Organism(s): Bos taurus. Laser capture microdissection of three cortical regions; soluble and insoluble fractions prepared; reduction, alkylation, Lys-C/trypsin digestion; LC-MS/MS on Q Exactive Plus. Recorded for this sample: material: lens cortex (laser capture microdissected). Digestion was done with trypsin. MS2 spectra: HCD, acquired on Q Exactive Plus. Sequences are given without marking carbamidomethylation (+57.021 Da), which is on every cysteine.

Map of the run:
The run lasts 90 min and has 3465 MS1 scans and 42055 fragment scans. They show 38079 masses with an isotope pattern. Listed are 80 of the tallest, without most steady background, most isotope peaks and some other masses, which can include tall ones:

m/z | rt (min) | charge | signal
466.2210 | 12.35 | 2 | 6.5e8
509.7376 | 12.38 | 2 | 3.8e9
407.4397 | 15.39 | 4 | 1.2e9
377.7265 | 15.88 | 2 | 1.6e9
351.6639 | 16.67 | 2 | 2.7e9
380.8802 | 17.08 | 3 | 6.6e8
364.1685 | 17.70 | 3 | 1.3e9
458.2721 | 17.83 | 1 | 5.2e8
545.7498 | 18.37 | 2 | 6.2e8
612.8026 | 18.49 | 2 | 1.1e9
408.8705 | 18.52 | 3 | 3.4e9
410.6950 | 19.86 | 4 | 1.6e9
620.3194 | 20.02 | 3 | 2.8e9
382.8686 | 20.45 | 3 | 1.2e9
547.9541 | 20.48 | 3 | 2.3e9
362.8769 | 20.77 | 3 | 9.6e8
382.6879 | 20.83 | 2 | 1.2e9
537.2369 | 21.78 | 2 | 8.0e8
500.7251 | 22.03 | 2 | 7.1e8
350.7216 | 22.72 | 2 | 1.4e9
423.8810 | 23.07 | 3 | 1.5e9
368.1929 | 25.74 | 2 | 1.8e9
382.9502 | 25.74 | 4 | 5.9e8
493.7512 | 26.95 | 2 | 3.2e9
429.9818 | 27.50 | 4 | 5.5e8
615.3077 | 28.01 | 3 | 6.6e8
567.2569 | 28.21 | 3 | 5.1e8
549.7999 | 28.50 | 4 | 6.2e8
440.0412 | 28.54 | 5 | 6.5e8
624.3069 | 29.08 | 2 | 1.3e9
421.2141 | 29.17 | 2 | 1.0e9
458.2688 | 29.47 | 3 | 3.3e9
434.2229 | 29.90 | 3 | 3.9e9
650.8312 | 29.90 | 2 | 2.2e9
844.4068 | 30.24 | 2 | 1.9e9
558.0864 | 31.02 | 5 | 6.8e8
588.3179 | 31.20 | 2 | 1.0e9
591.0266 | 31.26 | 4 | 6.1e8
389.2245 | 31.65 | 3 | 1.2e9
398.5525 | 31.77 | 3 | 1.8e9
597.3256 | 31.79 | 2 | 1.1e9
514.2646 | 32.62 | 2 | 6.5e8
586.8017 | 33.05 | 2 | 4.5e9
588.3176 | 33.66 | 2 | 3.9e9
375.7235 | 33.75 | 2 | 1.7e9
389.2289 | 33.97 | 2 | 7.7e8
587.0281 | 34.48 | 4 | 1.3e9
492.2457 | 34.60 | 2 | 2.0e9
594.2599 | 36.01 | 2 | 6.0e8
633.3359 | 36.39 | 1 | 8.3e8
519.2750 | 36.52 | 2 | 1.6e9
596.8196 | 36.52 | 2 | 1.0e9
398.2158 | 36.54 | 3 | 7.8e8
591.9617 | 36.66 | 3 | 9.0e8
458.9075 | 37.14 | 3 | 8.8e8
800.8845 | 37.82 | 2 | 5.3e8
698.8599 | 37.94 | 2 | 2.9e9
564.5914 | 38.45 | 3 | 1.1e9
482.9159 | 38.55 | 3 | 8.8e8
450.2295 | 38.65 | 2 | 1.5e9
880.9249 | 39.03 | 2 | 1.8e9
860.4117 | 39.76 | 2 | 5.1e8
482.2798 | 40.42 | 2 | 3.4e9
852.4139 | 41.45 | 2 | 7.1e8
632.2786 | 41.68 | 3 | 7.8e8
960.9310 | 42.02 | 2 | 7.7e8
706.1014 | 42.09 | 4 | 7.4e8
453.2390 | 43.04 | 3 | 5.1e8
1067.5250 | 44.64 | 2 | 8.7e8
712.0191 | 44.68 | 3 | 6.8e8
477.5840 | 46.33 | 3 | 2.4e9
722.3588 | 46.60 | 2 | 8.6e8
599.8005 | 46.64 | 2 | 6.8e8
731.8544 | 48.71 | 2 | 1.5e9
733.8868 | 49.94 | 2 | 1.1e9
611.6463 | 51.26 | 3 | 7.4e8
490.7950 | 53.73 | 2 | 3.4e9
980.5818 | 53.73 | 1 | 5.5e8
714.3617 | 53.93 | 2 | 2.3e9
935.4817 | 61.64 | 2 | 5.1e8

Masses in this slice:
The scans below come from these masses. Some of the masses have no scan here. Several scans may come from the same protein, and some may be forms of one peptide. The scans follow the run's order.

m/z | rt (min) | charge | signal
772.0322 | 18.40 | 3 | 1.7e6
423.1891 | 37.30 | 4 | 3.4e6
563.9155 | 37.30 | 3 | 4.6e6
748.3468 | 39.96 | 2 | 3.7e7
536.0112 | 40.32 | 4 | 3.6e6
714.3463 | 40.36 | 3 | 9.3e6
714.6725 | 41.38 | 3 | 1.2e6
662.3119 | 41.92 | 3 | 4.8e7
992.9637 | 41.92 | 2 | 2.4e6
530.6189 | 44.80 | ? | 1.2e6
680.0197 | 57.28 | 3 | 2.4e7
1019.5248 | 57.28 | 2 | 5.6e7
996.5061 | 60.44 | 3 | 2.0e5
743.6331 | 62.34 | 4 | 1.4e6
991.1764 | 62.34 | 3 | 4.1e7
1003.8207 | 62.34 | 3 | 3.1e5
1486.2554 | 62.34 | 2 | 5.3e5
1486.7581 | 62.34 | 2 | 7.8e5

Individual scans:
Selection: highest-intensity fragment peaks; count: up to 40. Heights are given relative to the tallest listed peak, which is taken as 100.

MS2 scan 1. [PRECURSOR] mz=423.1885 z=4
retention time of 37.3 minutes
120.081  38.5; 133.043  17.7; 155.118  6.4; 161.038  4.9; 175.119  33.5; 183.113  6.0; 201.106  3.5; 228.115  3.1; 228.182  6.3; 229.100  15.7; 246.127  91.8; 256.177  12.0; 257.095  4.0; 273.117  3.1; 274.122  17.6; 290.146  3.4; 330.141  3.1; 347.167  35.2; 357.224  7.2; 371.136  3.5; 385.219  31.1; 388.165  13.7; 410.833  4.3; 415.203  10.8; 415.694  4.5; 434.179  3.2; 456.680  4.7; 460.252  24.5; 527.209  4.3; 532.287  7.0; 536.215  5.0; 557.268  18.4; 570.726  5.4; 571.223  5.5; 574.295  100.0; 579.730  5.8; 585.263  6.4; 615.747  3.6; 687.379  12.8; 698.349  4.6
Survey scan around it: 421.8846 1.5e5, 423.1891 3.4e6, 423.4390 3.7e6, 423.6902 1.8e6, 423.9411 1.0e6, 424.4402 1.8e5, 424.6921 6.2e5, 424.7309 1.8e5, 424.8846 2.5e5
Putative peptide: RVEFSGECLNLGDR plus a calcium ion in place of two protons (+37.947 Da), site not determined
Probability correct: 90%
Explained peaks:
120.081  b2-NH3²⁺
133.043  imm(C(cam))
175.119  y1
228.182  a2
246.127  internal CL-CO
256.177  b2
273.117  y2-NH3
274.122  internal CL
290.146  y2
330.141  y3-NH3
347.167  y3
357.224  a3
385.219  b3
388.165  internal CLN
415.203  y7-H2O²⁺
415.694  y7-NH3²⁺
460.252  y4
527.209  y9-H2O²⁺
532.287  b4
536.215  y9²⁺
557.268  y5-NH3
570.726  y10-H2O²⁺
571.223  y10-H2O²⁺ 13C
574.295  y5
579.730  y10²⁺
615.747  b10²⁺
687.379  y6

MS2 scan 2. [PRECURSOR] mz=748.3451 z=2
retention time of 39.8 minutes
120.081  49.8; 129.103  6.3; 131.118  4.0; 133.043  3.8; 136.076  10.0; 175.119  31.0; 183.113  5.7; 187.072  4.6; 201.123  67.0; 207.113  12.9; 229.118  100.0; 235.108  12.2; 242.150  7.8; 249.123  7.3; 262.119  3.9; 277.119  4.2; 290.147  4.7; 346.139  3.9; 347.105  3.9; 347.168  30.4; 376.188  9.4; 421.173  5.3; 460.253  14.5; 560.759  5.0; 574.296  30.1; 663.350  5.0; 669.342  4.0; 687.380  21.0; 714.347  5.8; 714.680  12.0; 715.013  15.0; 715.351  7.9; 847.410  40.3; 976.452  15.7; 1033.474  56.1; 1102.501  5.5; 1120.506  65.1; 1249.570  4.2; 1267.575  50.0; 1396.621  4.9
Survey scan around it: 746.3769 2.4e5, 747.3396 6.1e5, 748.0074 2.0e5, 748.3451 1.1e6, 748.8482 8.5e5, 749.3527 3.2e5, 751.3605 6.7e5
Relative to scan 1, this peptide measures about 194.05 Da lighter. The peaks in common include scan 1's y1, y2, y3, y4, y5 and y6.
Putative peptide: VEFSGECLNLGDR
Probability correct: 99%
Explained peaks:
120.081  imm(F)
133.043  imm(C(cam))
175.119  y1
187.072  internal GE
201.123  a2
207.113  internal FS-CO
229.118  b2
235.108  internal FS
249.123  internal EF-CO
277.119  internal EF
290.147  y2
347.105  internal GEC
347.168  y3
376.188  b3
421.173  internal EFSG
460.253  y4
560.759  y10²⁺
574.296  y5
687.380  y6
847.410  y7
976.452  y8
1033.474  y9
1102.501  y10-H2O
1120.506  y10
1249.570  y11-H2O
1267.575  y11
1396.621  y12

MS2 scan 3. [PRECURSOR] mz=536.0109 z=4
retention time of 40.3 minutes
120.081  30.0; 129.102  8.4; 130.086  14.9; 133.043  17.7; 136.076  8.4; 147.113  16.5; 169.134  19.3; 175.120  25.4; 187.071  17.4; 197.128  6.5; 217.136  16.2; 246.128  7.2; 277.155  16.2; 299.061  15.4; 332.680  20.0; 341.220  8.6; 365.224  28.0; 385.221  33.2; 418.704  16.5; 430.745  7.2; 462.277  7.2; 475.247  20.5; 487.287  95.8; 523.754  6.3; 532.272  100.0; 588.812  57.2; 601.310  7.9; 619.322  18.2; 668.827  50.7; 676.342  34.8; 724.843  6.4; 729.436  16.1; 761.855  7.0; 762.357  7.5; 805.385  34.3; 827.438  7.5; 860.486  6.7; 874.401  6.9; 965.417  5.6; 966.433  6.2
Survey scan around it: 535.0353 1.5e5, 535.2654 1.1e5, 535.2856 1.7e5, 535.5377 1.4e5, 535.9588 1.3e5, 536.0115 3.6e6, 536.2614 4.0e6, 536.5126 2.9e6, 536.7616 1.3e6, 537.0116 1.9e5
Compared with scan 1, this peptide measures about 451.29 Da heavier. Shared peaks include that scan's b3 and y1. Shifted by that mass, divided by the ion's charge: scan 1's y9²⁺ to 761.855 (y13²⁺ here).
Putative peptide: RVEFSGECLNLGDRGFER
Probability correct: 99%
Explained peaks:
120.081  b2-NH3²⁺
133.043  imm(C(cam))
175.120  y1
187.071  internal GE
332.680  y5²⁺
341.220  internal LNL
385.221  b3
418.704  y7²⁺
475.247  y8²⁺
523.754  y9-NH3²⁺
532.272  y9²⁺
588.812  y10²⁺
601.310  b5-H2O
619.322  b5
668.827  y11²⁺
676.342  b6
761.855  y13²⁺
762.357  y6-NH3
805.385  b7
965.417  b8

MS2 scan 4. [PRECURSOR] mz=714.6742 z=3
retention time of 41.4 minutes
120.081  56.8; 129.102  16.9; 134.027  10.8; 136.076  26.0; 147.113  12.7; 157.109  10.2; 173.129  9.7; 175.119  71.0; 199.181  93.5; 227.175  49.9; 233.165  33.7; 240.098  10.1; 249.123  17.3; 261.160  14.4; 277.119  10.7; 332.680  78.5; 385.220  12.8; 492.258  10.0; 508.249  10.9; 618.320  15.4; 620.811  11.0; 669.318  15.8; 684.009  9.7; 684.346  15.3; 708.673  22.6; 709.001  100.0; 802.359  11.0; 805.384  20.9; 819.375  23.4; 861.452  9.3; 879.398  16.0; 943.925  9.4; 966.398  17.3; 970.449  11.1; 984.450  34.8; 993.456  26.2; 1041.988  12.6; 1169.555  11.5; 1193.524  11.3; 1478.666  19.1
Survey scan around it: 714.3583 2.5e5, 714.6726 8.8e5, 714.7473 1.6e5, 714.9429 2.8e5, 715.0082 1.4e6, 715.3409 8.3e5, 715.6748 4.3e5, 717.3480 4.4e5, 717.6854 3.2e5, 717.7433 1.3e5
Relative to scan 3, the neutral mass is about 0.99 Da heavier. The peaks in common include that scan's b3, b7, y1 and y5²⁺. Moved by the same mass, divided by the ion's charge: scan 3's y11²⁺ to 669.318.
Putative peptide: RVEFSGECLN[+0.9840]LGDRGFER
Probability correct: 85%
Explained peaks:
120.081  b2-NH3²⁺
157.109  y1-H2O
175.119  y1
249.123  internal EF-CO
277.119  internal EF
332.680  y5²⁺
385.220  b3
508.249  y4
669.318  y11²⁺
708.673  precursor-H2O³⁺
709.001  precursor-NH3³⁺
805.384  b7
819.375  y7-NH3
879.398  y15²⁺
943.925  y16²⁺
984.450  b17²⁺
993.456  y17²⁺
1193.524  b10
1478.666  b13

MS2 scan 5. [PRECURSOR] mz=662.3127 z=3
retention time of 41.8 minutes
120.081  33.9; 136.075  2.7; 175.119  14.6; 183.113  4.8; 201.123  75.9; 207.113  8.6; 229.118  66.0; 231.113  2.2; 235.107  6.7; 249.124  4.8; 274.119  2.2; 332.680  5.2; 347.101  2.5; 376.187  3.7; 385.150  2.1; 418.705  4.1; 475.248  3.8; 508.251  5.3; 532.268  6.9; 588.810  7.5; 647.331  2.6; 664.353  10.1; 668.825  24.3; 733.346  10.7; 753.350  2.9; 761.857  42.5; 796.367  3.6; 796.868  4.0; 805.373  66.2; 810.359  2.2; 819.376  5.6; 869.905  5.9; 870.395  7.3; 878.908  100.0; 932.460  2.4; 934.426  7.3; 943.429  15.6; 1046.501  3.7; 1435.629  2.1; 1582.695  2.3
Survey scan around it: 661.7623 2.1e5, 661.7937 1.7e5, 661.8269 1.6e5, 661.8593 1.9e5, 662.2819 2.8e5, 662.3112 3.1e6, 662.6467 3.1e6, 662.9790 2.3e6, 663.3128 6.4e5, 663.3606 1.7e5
Compared with scan 3, this peptide measures about 156.10 Da lighter. Recurring here: that scan's y1, y5²⁺, y7²⁺, y8²⁺, y9²⁺, y10²⁺, y11²⁺ and y13²⁺. Shifted by that mass: that scan's b3 to 229.118 (b2 here).
Putative peptide: VEFSGECLNLGDRGFER
Probability correct: 99%
Explained peaks:
120.081  imm(F)
175.119  y1
201.123  a2
207.113  internal FS-CO
229.118  b2
235.107  internal FS
332.680  y5²⁺
347.101  internal GEC
376.187  b3
418.705  y7²⁺
475.248  y8²⁺
508.251  y4
532.268  y9²⁺
588.810  y10²⁺
647.331  y5-NH3
664.353  y5
668.825  y11²⁺
733.346  y12²⁺
753.350  y13-NH3²⁺
761.857  y13²⁺
796.367  y14-H2O²⁺
796.868  y14-NH3²⁺
805.373  y14²⁺
819.376  y7-NH3
869.905  y15-H2O²⁺
870.395  y15-NH3²⁺
878.908  y15²⁺
932.460  y8-NH3
934.426  y16-H2O²⁺
943.429  y16²⁺
1046.501  y9-NH3

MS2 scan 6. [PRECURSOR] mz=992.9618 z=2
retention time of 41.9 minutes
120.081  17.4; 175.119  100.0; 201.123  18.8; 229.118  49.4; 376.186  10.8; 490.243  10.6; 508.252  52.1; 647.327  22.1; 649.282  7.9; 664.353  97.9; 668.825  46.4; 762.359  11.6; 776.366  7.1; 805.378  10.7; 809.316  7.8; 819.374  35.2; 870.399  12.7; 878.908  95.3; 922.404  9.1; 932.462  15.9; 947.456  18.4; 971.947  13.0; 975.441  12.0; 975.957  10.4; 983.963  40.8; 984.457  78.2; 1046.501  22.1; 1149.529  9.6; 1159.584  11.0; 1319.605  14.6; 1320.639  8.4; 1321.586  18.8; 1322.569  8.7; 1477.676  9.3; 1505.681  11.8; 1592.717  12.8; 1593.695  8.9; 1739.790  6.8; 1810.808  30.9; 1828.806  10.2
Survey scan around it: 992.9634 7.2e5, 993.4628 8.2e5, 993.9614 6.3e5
Same neutral mass as scan 5, at another charge and at about the same time. The peaks in common include scan 5's b2, b3, y1, y4, y5, y11²⁺, y14²⁺ and y15²⁺.
Putative peptide: VEFSGECLNLGDRGFER
Probability correct: 99%
Explained peaks:
120.081  imm(F)
175.119  y1
201.123  a2
229.118  b2
376.186  b3
490.243  y4-H2O
508.252  y4
647.327  y5-NH3
649.282  b6
664.353  y5
668.825  y11²⁺
762.359  y6-NH3
805.378  y14²⁺
809.316  b7
819.374  y7-NH3
870.399  y15-NH3²⁺
878.908  y15²⁺
922.404  b8
932.462  y8-NH3
983.963  precursor-H2O²⁺
984.457  precursor-NH3²⁺
1046.501  y9-NH3
1149.529  b10
1159.584  y10-NH3
1319.605  y11-NH3
1321.586  b12
1477.676  b13
1505.681  y13-NH3
1592.717  y14-NH3
1739.790  y15-NH3
1810.808  b16

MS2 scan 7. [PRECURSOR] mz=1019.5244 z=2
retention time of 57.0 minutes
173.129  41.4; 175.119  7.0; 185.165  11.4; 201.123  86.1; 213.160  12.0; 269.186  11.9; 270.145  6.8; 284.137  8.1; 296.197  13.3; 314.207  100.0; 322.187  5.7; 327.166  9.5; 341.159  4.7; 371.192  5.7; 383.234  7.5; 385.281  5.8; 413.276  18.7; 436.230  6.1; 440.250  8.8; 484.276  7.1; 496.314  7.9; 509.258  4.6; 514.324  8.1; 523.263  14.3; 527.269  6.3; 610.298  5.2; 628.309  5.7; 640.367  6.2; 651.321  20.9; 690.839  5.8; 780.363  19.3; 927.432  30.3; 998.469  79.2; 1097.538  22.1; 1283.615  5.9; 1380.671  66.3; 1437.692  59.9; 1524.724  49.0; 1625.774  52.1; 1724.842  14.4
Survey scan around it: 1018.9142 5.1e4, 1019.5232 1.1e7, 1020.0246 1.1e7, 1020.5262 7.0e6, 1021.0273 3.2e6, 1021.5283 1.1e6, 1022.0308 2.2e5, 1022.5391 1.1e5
Putative peptide: SIIVTSGPWVAFEQSNFR
Probability correct: 99%
Explained peaks:
173.129  a2
175.119  y1
185.165  internal IV-CO
201.123  b2
213.160  internal IV
296.197  b3-H2O
314.207  b3
322.187  y2
341.159  internal GPW
385.281  a4
413.276  b4
436.230  y3
496.314  b5-H2O
514.324  b5
523.263  y4
640.367  b7-H2O
651.321  y5
690.839  y11²⁺
780.363  y6
927.432  y7
998.469  y8
1097.538  y9
1283.615  y10
1380.671  y11
1437.692  y12
1524.724  y13
1625.774  y14
1724.842  y15

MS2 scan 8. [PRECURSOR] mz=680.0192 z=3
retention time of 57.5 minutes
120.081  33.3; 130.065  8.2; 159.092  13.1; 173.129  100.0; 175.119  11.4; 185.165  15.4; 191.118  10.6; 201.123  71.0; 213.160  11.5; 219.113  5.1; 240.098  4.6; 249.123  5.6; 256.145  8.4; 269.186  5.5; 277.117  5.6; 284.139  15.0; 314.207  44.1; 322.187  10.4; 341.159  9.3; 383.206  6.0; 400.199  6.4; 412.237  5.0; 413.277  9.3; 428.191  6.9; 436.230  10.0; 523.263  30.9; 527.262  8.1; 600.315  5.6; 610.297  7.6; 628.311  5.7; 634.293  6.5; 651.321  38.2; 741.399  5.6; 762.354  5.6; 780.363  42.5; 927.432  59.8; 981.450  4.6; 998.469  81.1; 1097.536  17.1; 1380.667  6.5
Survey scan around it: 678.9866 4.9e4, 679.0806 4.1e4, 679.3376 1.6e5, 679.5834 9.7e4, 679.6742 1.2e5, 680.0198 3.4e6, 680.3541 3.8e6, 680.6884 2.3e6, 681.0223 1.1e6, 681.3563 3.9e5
The same neutral mass as scan 7, in a different charge state and at about the same time. The peaks in common include scan 7's y3, y4, y5, y6, y7, y8, y9 and y11.
Putative peptide: SIIVTSGPWVAFEQSNFR
Probability correct: 99%
Explained peaks:
120.081  imm(F)
159.092  imm(W)
173.129  a2
175.119  y1
185.165  internal IV-CO
191.118  internal AF-CO
201.123  b2
213.160  internal IV
219.113  internal AF
249.123  internal FE-CO
256.145  internal PW-CO
277.117  internal FE
284.139  internal PW
314.207  b3
322.187  y2
341.159  internal GPW
383.206  internal PWV
413.277  b4
428.191  internal SGPW
436.230  y3
523.263  y4
634.293  y5-NH3
651.321  y5
762.354  y6-H2O
780.363  y6
927.432  y7
981.450  y8-NH3
998.469  y8
1097.536  y9
1380.667  y11

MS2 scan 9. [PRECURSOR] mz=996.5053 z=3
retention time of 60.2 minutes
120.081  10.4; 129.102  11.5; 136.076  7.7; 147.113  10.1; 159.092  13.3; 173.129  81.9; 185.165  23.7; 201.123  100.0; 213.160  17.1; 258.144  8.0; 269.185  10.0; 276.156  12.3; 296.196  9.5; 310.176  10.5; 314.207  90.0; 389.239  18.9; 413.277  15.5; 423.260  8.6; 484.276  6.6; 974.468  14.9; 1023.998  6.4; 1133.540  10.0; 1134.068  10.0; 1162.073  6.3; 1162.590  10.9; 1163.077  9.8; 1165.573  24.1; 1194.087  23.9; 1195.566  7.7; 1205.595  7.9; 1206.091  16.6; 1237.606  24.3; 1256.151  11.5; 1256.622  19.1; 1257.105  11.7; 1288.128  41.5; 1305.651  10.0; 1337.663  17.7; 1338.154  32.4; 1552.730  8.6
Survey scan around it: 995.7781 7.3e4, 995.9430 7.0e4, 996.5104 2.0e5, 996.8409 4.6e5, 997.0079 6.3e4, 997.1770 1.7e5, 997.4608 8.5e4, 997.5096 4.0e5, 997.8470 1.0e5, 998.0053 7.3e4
Compared with scan 8, the neutral mass is about 949.46 Da heavier. Recurring here: scan 8's b2, b3 and b4.
Putative peptide: SIIVTSGPWVAFEQSNFRGEM[+15.9949]FVLEK
Probability correct: 90%
Explained peaks:
120.081  imm(F)
129.102  y1-H2O
147.113  y1
159.092  imm(W)
173.129  a2
185.165  internal IV-CO
201.123  b2
213.160  internal IV
258.144  y2-H2O
276.156  y2
296.196  b3-H2O
314.207  b3
389.239  y3
413.277  b4
974.468  y16²⁺
1023.998  y17²⁺
1162.073  y20-CH4SO²⁺
1165.573  y19²⁺
1194.087  y20²⁺
1205.595  y21-CH4SO²⁺
1206.091  y21-CH4SO²⁺ 13C
1237.606  y21²⁺
1288.128  y22²⁺
1305.651  y23-CH4SO²⁺
1337.663  y23²⁺
1338.154  y23²⁺ 13C

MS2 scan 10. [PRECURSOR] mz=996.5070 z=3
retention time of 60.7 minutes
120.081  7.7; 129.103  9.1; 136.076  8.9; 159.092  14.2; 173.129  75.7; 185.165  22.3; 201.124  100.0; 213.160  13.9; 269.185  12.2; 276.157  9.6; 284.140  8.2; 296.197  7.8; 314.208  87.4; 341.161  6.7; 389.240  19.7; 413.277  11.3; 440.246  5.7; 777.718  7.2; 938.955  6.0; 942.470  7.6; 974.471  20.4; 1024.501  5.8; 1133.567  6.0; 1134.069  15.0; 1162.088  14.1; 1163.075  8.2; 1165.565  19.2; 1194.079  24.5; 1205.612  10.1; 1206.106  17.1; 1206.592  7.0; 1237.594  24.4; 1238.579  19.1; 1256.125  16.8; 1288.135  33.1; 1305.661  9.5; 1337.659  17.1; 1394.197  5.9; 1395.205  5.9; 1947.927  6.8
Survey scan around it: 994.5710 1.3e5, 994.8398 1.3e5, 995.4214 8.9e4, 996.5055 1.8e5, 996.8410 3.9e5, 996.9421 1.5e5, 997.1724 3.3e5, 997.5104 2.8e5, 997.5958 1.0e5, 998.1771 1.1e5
The same precursor as scan 9. The peaks in common include scan 9's y2, y3, y16²⁺, y19²⁺, y20²⁺, y21²⁺, y22²⁺ and y23²⁺.
Putative peptide: SIIVTSGPWVAFEQSNFRGEM[+15.9949]FVLEK
Probability correct: 90%
Explained peaks:
120.081  imm(F)
129.103  y1-H2O
159.092  imm(W)
173.129  a2
185.165  internal IV-CO
201.124  b2
213.160  internal IV
276.157  y2
284.140  internal PW
296.197  b3-H2O
314.208  b3
341.161  internal GPW
389.240  y3
413.277  b4
938.955  y15²⁺
942.470  y16-CH4SO²⁺
974.471  y16²⁺
1133.567  y19-CH4SO²⁺
1134.069  y19-CH4SO²⁺ 13C
1162.088  y20-CH4SO²⁺
1165.565  y19²⁺
1194.079  y20²⁺
1237.594  y21²⁺
1256.125  y22-CH4SO²⁺
1288.135  y22²⁺
1305.661  y23-CH4SO²⁺
1337.659  y23²⁺
1394.197  y24²⁺
1947.927  y16

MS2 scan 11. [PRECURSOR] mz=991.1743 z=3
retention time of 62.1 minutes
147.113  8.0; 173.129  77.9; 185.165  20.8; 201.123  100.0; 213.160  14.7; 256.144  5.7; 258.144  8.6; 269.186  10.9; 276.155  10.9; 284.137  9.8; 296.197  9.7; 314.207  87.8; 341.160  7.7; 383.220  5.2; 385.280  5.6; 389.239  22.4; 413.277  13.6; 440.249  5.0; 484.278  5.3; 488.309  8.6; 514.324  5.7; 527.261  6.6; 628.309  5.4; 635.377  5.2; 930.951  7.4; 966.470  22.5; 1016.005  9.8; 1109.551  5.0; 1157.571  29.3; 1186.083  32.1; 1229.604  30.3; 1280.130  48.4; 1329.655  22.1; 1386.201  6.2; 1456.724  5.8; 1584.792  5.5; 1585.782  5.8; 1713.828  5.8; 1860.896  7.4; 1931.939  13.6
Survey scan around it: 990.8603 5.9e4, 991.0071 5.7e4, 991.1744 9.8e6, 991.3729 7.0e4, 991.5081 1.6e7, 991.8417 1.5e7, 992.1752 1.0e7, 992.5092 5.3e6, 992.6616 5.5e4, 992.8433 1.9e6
Relative to scan 9, the neutral mass is about 15.99 Da lighter. Recurring here: that scan's b2, b3, b4, y1, y2 and y3. Moved by the same mass, divided by the ion's charge: scan 9's y16²⁺ to 966.470, y17²⁺ to 1016.005, y19²⁺ to 1157.571, y20²⁺ to 1186.083, y21²⁺ to 1229.604.
Putative peptide: SIIVTSGPWVAFEQSNFRGEMFVLEK
Probability correct: 99%
Explained peaks:
147.113  y1
173.129  a2
185.165  internal IV-CO
201.123  b2
213.160  internal IV
256.144  internal PW-CO
258.144  y2-H2O
276.155  y2
284.137  internal PW
296.197  b3-H2O
314.207  b3
341.160  internal GPW
385.280  a4
389.239  y3
413.277  b4
488.309  y4
514.324  b5
635.377  y5
930.951  y15²⁺
966.470  y16²⁺
1016.005  y17²⁺
1157.571  y19²⁺
1186.083  y20²⁺
1229.604  y21²⁺
1280.130  y22²⁺
1329.655  y23²⁺
1386.201  y24²⁺
1456.724  y12
1584.792  y13
1585.782  b15-NH3
1713.828  y14
1860.896  y15
1931.939  y16

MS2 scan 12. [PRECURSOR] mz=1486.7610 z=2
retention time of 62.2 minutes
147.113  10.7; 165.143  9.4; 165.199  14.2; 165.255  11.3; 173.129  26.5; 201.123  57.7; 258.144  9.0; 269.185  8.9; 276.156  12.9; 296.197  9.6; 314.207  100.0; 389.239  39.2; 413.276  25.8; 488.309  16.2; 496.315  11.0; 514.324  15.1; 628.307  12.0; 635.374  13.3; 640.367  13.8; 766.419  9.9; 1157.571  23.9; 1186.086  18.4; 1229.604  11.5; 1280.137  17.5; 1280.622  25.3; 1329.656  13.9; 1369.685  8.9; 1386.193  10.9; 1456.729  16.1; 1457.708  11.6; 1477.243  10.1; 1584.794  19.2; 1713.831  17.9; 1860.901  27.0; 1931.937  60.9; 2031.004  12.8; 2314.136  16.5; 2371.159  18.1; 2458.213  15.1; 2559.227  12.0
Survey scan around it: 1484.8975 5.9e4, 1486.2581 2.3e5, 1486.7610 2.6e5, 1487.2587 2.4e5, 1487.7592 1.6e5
Putative peptide: SIIVTSGPWVAFEQSNFRGEMFVLEK picked at isotope +1
Probability correct: 99%
Explained peaks:
147.113  y1
173.129  a2
201.123  b2
258.144  y2-H2O
276.156  y2
296.197  b3-H2O
314.207  b3
389.239  y3
413.276  b4
488.309  y4
496.315  b5-H2O
514.324  b5
635.374  y5
640.367  b7-H2O
766.419  y6
1157.571  y19²⁺
1186.086  y20²⁺
1229.604  y21²⁺
1280.137  y22²⁺
1329.656  y23²⁺
1369.685  y11
1386.193  y24²⁺
1456.729  y12
1477.243  precursor-H2O²⁺
1584.794  y13
1713.831  y14
1860.901  y15
1931.937  y16
2031.004  y17
2314.136  y19
2371.159  y20
2458.213  y21
2559.227  y22

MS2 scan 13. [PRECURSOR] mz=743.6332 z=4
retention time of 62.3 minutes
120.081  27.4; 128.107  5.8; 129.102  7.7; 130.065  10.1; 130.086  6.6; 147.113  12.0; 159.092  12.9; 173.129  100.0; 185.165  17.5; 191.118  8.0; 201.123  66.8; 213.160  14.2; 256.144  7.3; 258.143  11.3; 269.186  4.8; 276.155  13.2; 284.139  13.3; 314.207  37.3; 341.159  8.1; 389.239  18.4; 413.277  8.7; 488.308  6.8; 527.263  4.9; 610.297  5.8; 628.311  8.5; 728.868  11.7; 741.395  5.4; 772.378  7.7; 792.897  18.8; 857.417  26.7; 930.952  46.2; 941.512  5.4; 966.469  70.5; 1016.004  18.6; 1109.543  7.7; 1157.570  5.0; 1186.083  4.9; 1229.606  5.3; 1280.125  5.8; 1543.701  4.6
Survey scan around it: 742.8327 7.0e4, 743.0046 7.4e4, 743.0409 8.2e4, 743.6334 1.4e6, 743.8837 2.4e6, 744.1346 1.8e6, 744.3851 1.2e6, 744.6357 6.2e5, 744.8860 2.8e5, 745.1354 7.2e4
Same neutral mass as scan 11, in a different charge state and at about the same time. The peaks in common include that scan's y4, y15²⁺, y16²⁺, y17²⁺, y19²⁺, y20²⁺, y21²⁺ and y22²⁺.
Putative peptide: SIIVTSGPWVAFEQSNFRGEMFVLEK
Probability correct: 99%
Explained peaks:
120.081  imm(F)
129.102  y1-H2O
130.086  y1-NH3
147.113  y1
159.092  imm(W)
173.129  a2
185.165  internal IV-CO
201.123  b2
213.160  internal IV
256.144  internal PW-CO
258.143  y2-H2O
276.155  y2
284.139  internal PW
314.207  b3
341.159  internal GPW
389.239  y3
413.277  b4
488.308  y4
728.868  y12²⁺
792.897  y13²⁺
857.417  y14²⁺
930.952  y15²⁺
941.512  b9
966.469  y16²⁺
1016.004  y17²⁺
1157.570  y19²⁺
1186.083  y20²⁺
1229.606  y21²⁺
1280.125  y22²⁺

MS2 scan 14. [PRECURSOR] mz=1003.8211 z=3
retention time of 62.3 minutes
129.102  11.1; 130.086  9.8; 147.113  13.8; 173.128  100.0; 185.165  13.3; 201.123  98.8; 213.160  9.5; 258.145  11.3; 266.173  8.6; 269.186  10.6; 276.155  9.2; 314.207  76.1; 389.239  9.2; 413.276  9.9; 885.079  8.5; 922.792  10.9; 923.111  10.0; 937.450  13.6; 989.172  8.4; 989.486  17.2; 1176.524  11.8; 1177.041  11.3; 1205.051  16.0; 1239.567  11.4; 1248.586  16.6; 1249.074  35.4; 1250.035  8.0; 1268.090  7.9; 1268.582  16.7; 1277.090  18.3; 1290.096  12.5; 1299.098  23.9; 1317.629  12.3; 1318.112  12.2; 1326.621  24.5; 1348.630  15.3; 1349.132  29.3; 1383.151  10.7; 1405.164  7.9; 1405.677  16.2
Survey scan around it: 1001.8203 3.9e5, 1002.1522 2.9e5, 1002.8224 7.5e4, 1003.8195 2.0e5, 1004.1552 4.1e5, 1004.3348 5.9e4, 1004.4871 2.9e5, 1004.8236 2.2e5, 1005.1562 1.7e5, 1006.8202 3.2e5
Putative peptide: SIIVTSGPWVAFEQSNFRGEMFVLEK + a calcium ion in place of two protons (+37.947 Da) (site open)
Probability correct: 40%
Explained peaks:
129.102  y1-H2O
130.086  y1-NH3
147.113  y1
173.128  a2
185.165  internal IV-CO
201.123  b2
213.160  internal IV
258.145  y2-H2O
276.155  y2
314.207  b3
389.239  y3
413.276  b4
1205.051  y20²⁺
1239.567  y21-H2O²⁺
1290.096  y22-H2O²⁺
1299.098  y22²⁺
1348.630  y23²⁺
1349.132  y23²⁺ 13C
1405.164  y24²⁺
1405.677  y24²⁺ 13C

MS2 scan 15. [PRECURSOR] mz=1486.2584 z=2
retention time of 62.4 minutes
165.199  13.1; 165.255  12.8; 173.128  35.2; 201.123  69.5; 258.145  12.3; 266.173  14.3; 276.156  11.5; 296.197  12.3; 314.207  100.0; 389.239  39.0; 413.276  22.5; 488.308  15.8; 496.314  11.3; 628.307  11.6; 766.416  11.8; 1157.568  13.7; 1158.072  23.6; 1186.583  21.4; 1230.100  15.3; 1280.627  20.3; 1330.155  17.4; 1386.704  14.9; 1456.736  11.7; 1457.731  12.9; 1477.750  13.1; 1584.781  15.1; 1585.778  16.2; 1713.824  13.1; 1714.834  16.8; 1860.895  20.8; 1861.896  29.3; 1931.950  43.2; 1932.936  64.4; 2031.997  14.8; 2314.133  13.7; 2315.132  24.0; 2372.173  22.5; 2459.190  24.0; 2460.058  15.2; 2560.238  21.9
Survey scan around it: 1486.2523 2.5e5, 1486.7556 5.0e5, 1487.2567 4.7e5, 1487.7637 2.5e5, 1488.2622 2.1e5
The same neutral mass as scan 11, at another charge and at about the same time. Recurring here: scan 11's y2, y3, y4, y12, y13, y14, y15 and y19²⁺.
Putative peptide: SIIVTSGPWVAFEQSNFRGEMFVLEK
Probability correct: 99%
Explained peaks:
173.128  a2
201.123  b2
258.145  y2-H2O
276.156  y2
296.197  b3-H2O
314.207  b3
389.239  y3
413.276  b4
488.308  y4
496.314  b5-H2O
766.416  y6
1157.568  y19²⁺
1158.072  y19²⁺ 13C
1456.736  y12
1457.731  y12 13C
1477.750  precursor-NH3²⁺
1584.781  y13
1585.778  b15-NH3
1713.824  y14
1714.834  y14 13C
1860.895  y15
1861.896  y15 13C
2314.133  y19
2315.132  y19 13C

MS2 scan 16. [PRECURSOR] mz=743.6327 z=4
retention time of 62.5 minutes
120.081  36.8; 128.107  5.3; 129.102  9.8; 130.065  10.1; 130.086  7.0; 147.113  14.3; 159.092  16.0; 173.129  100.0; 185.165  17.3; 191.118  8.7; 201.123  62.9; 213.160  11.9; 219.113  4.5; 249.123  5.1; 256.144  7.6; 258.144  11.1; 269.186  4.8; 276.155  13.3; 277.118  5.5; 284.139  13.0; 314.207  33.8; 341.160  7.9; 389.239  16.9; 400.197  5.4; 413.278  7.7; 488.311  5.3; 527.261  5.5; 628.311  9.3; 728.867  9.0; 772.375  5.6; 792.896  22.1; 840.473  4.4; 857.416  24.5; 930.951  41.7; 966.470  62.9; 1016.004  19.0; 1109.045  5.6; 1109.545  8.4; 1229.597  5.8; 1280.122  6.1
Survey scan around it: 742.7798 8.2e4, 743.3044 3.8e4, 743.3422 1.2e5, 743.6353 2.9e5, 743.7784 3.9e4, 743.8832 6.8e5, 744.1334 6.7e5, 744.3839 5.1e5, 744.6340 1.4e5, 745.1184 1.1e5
The same neutral mass as scan 15, in a different charge state and at about the same time. The peaks in common include scan 15's b2, b3, b4, y2, y3 and y4.
Putative peptide: SIIVTSGPWVAFEQSNFRGEMFVLEK
Probability correct: 99%
Explained peaks:
120.081  imm(F)
129.102  y1-H2O
130.086  y1-NH3
147.113  y1
159.092  imm(W)
173.129  a2
185.165  internal IV-CO
191.118  internal AF-CO
201.123  b2
213.160  internal IV
219.113  internal AF
249.123  internal FE-CO
256.144  internal PW-CO
258.144  y2-H2O
276.155  y2
277.118  internal FE
284.139  internal PW
314.207  b3
341.160  internal GPW
389.239  y3
413.278  b4
488.311  y4
728.867  y12²⁺
792.896  y13²⁺
857.416  y14²⁺
930.951  y15²⁺
966.470  y16²⁺
1016.004  y17²⁺
1109.045  y18²⁺
1109.545  y18²⁺ 13C
1229.597  y21²⁺
1280.122  y22²⁺

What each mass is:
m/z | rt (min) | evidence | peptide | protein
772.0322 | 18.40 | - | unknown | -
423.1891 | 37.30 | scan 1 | RVEFSGECLNLGDR with a calcium ion in place of two protons (+37.947 Da); the site is not settled | CRYBB1
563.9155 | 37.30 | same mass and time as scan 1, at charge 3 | RVEFSGECLNLGDR with a calcium ion in place of two protons (+37.947 Da); the site is not settled | CRYBB1
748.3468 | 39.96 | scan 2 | VEFSGECLNLGDR | CRYBB1
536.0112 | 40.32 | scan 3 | RVEFSGECLNLGDRGFER | CRYBB1
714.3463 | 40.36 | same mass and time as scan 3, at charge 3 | RVEFSGECLNLGDRGFER | CRYBB1
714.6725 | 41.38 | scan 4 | RVEFSGECLN[+0.9840]LGDRGFER | CRYBB1
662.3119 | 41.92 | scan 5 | VEFSGECLNLGDRGFER | CRYBB1
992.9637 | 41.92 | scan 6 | VEFSGECLNLGDRGFER | CRYBB1
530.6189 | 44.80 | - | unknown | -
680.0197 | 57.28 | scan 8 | SIIVTSGPWVAFEQSNFR | CRYBB1
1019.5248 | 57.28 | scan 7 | SIIVTSGPWVAFEQSNFR | CRYBB1
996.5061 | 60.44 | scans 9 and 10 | SIIVTSGPWVAFEQSNFRGEM[+15.9949]FVLEK | CRYBB1
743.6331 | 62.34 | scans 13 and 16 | SIIVTSGPWVAFEQSNFRGEMFVLEK | CRYBB1
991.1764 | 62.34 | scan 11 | SIIVTSGPWVAFEQSNFRGEMFVLEK | CRYBB1
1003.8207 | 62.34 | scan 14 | SIIVTSGPWVAFEQSNFRGEMFVLEK plus a calcium ion in place of two protons (+37.947 Da), site not determined (only a guess) | CRYBB1, if the peptide is right
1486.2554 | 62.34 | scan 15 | SIIVTSGPWVAFEQSNFRGEMFVLEK | CRYBB1
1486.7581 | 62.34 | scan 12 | SIIVTSGPWVAFEQSNFRGEMFVLEK picked at isotope +1 | CRYBB1

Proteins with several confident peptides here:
- Scans 1, 2, 3, 4, 5, 6, 7, 8, 9, 10, 11, 12, 13, 15 and 16: 6 peptides of Beta-crystallin B1 (CRYBB1, P07318). These scans cover residues 74-91 and 94-119 of its 253 residues. Scan 14 may belong here too.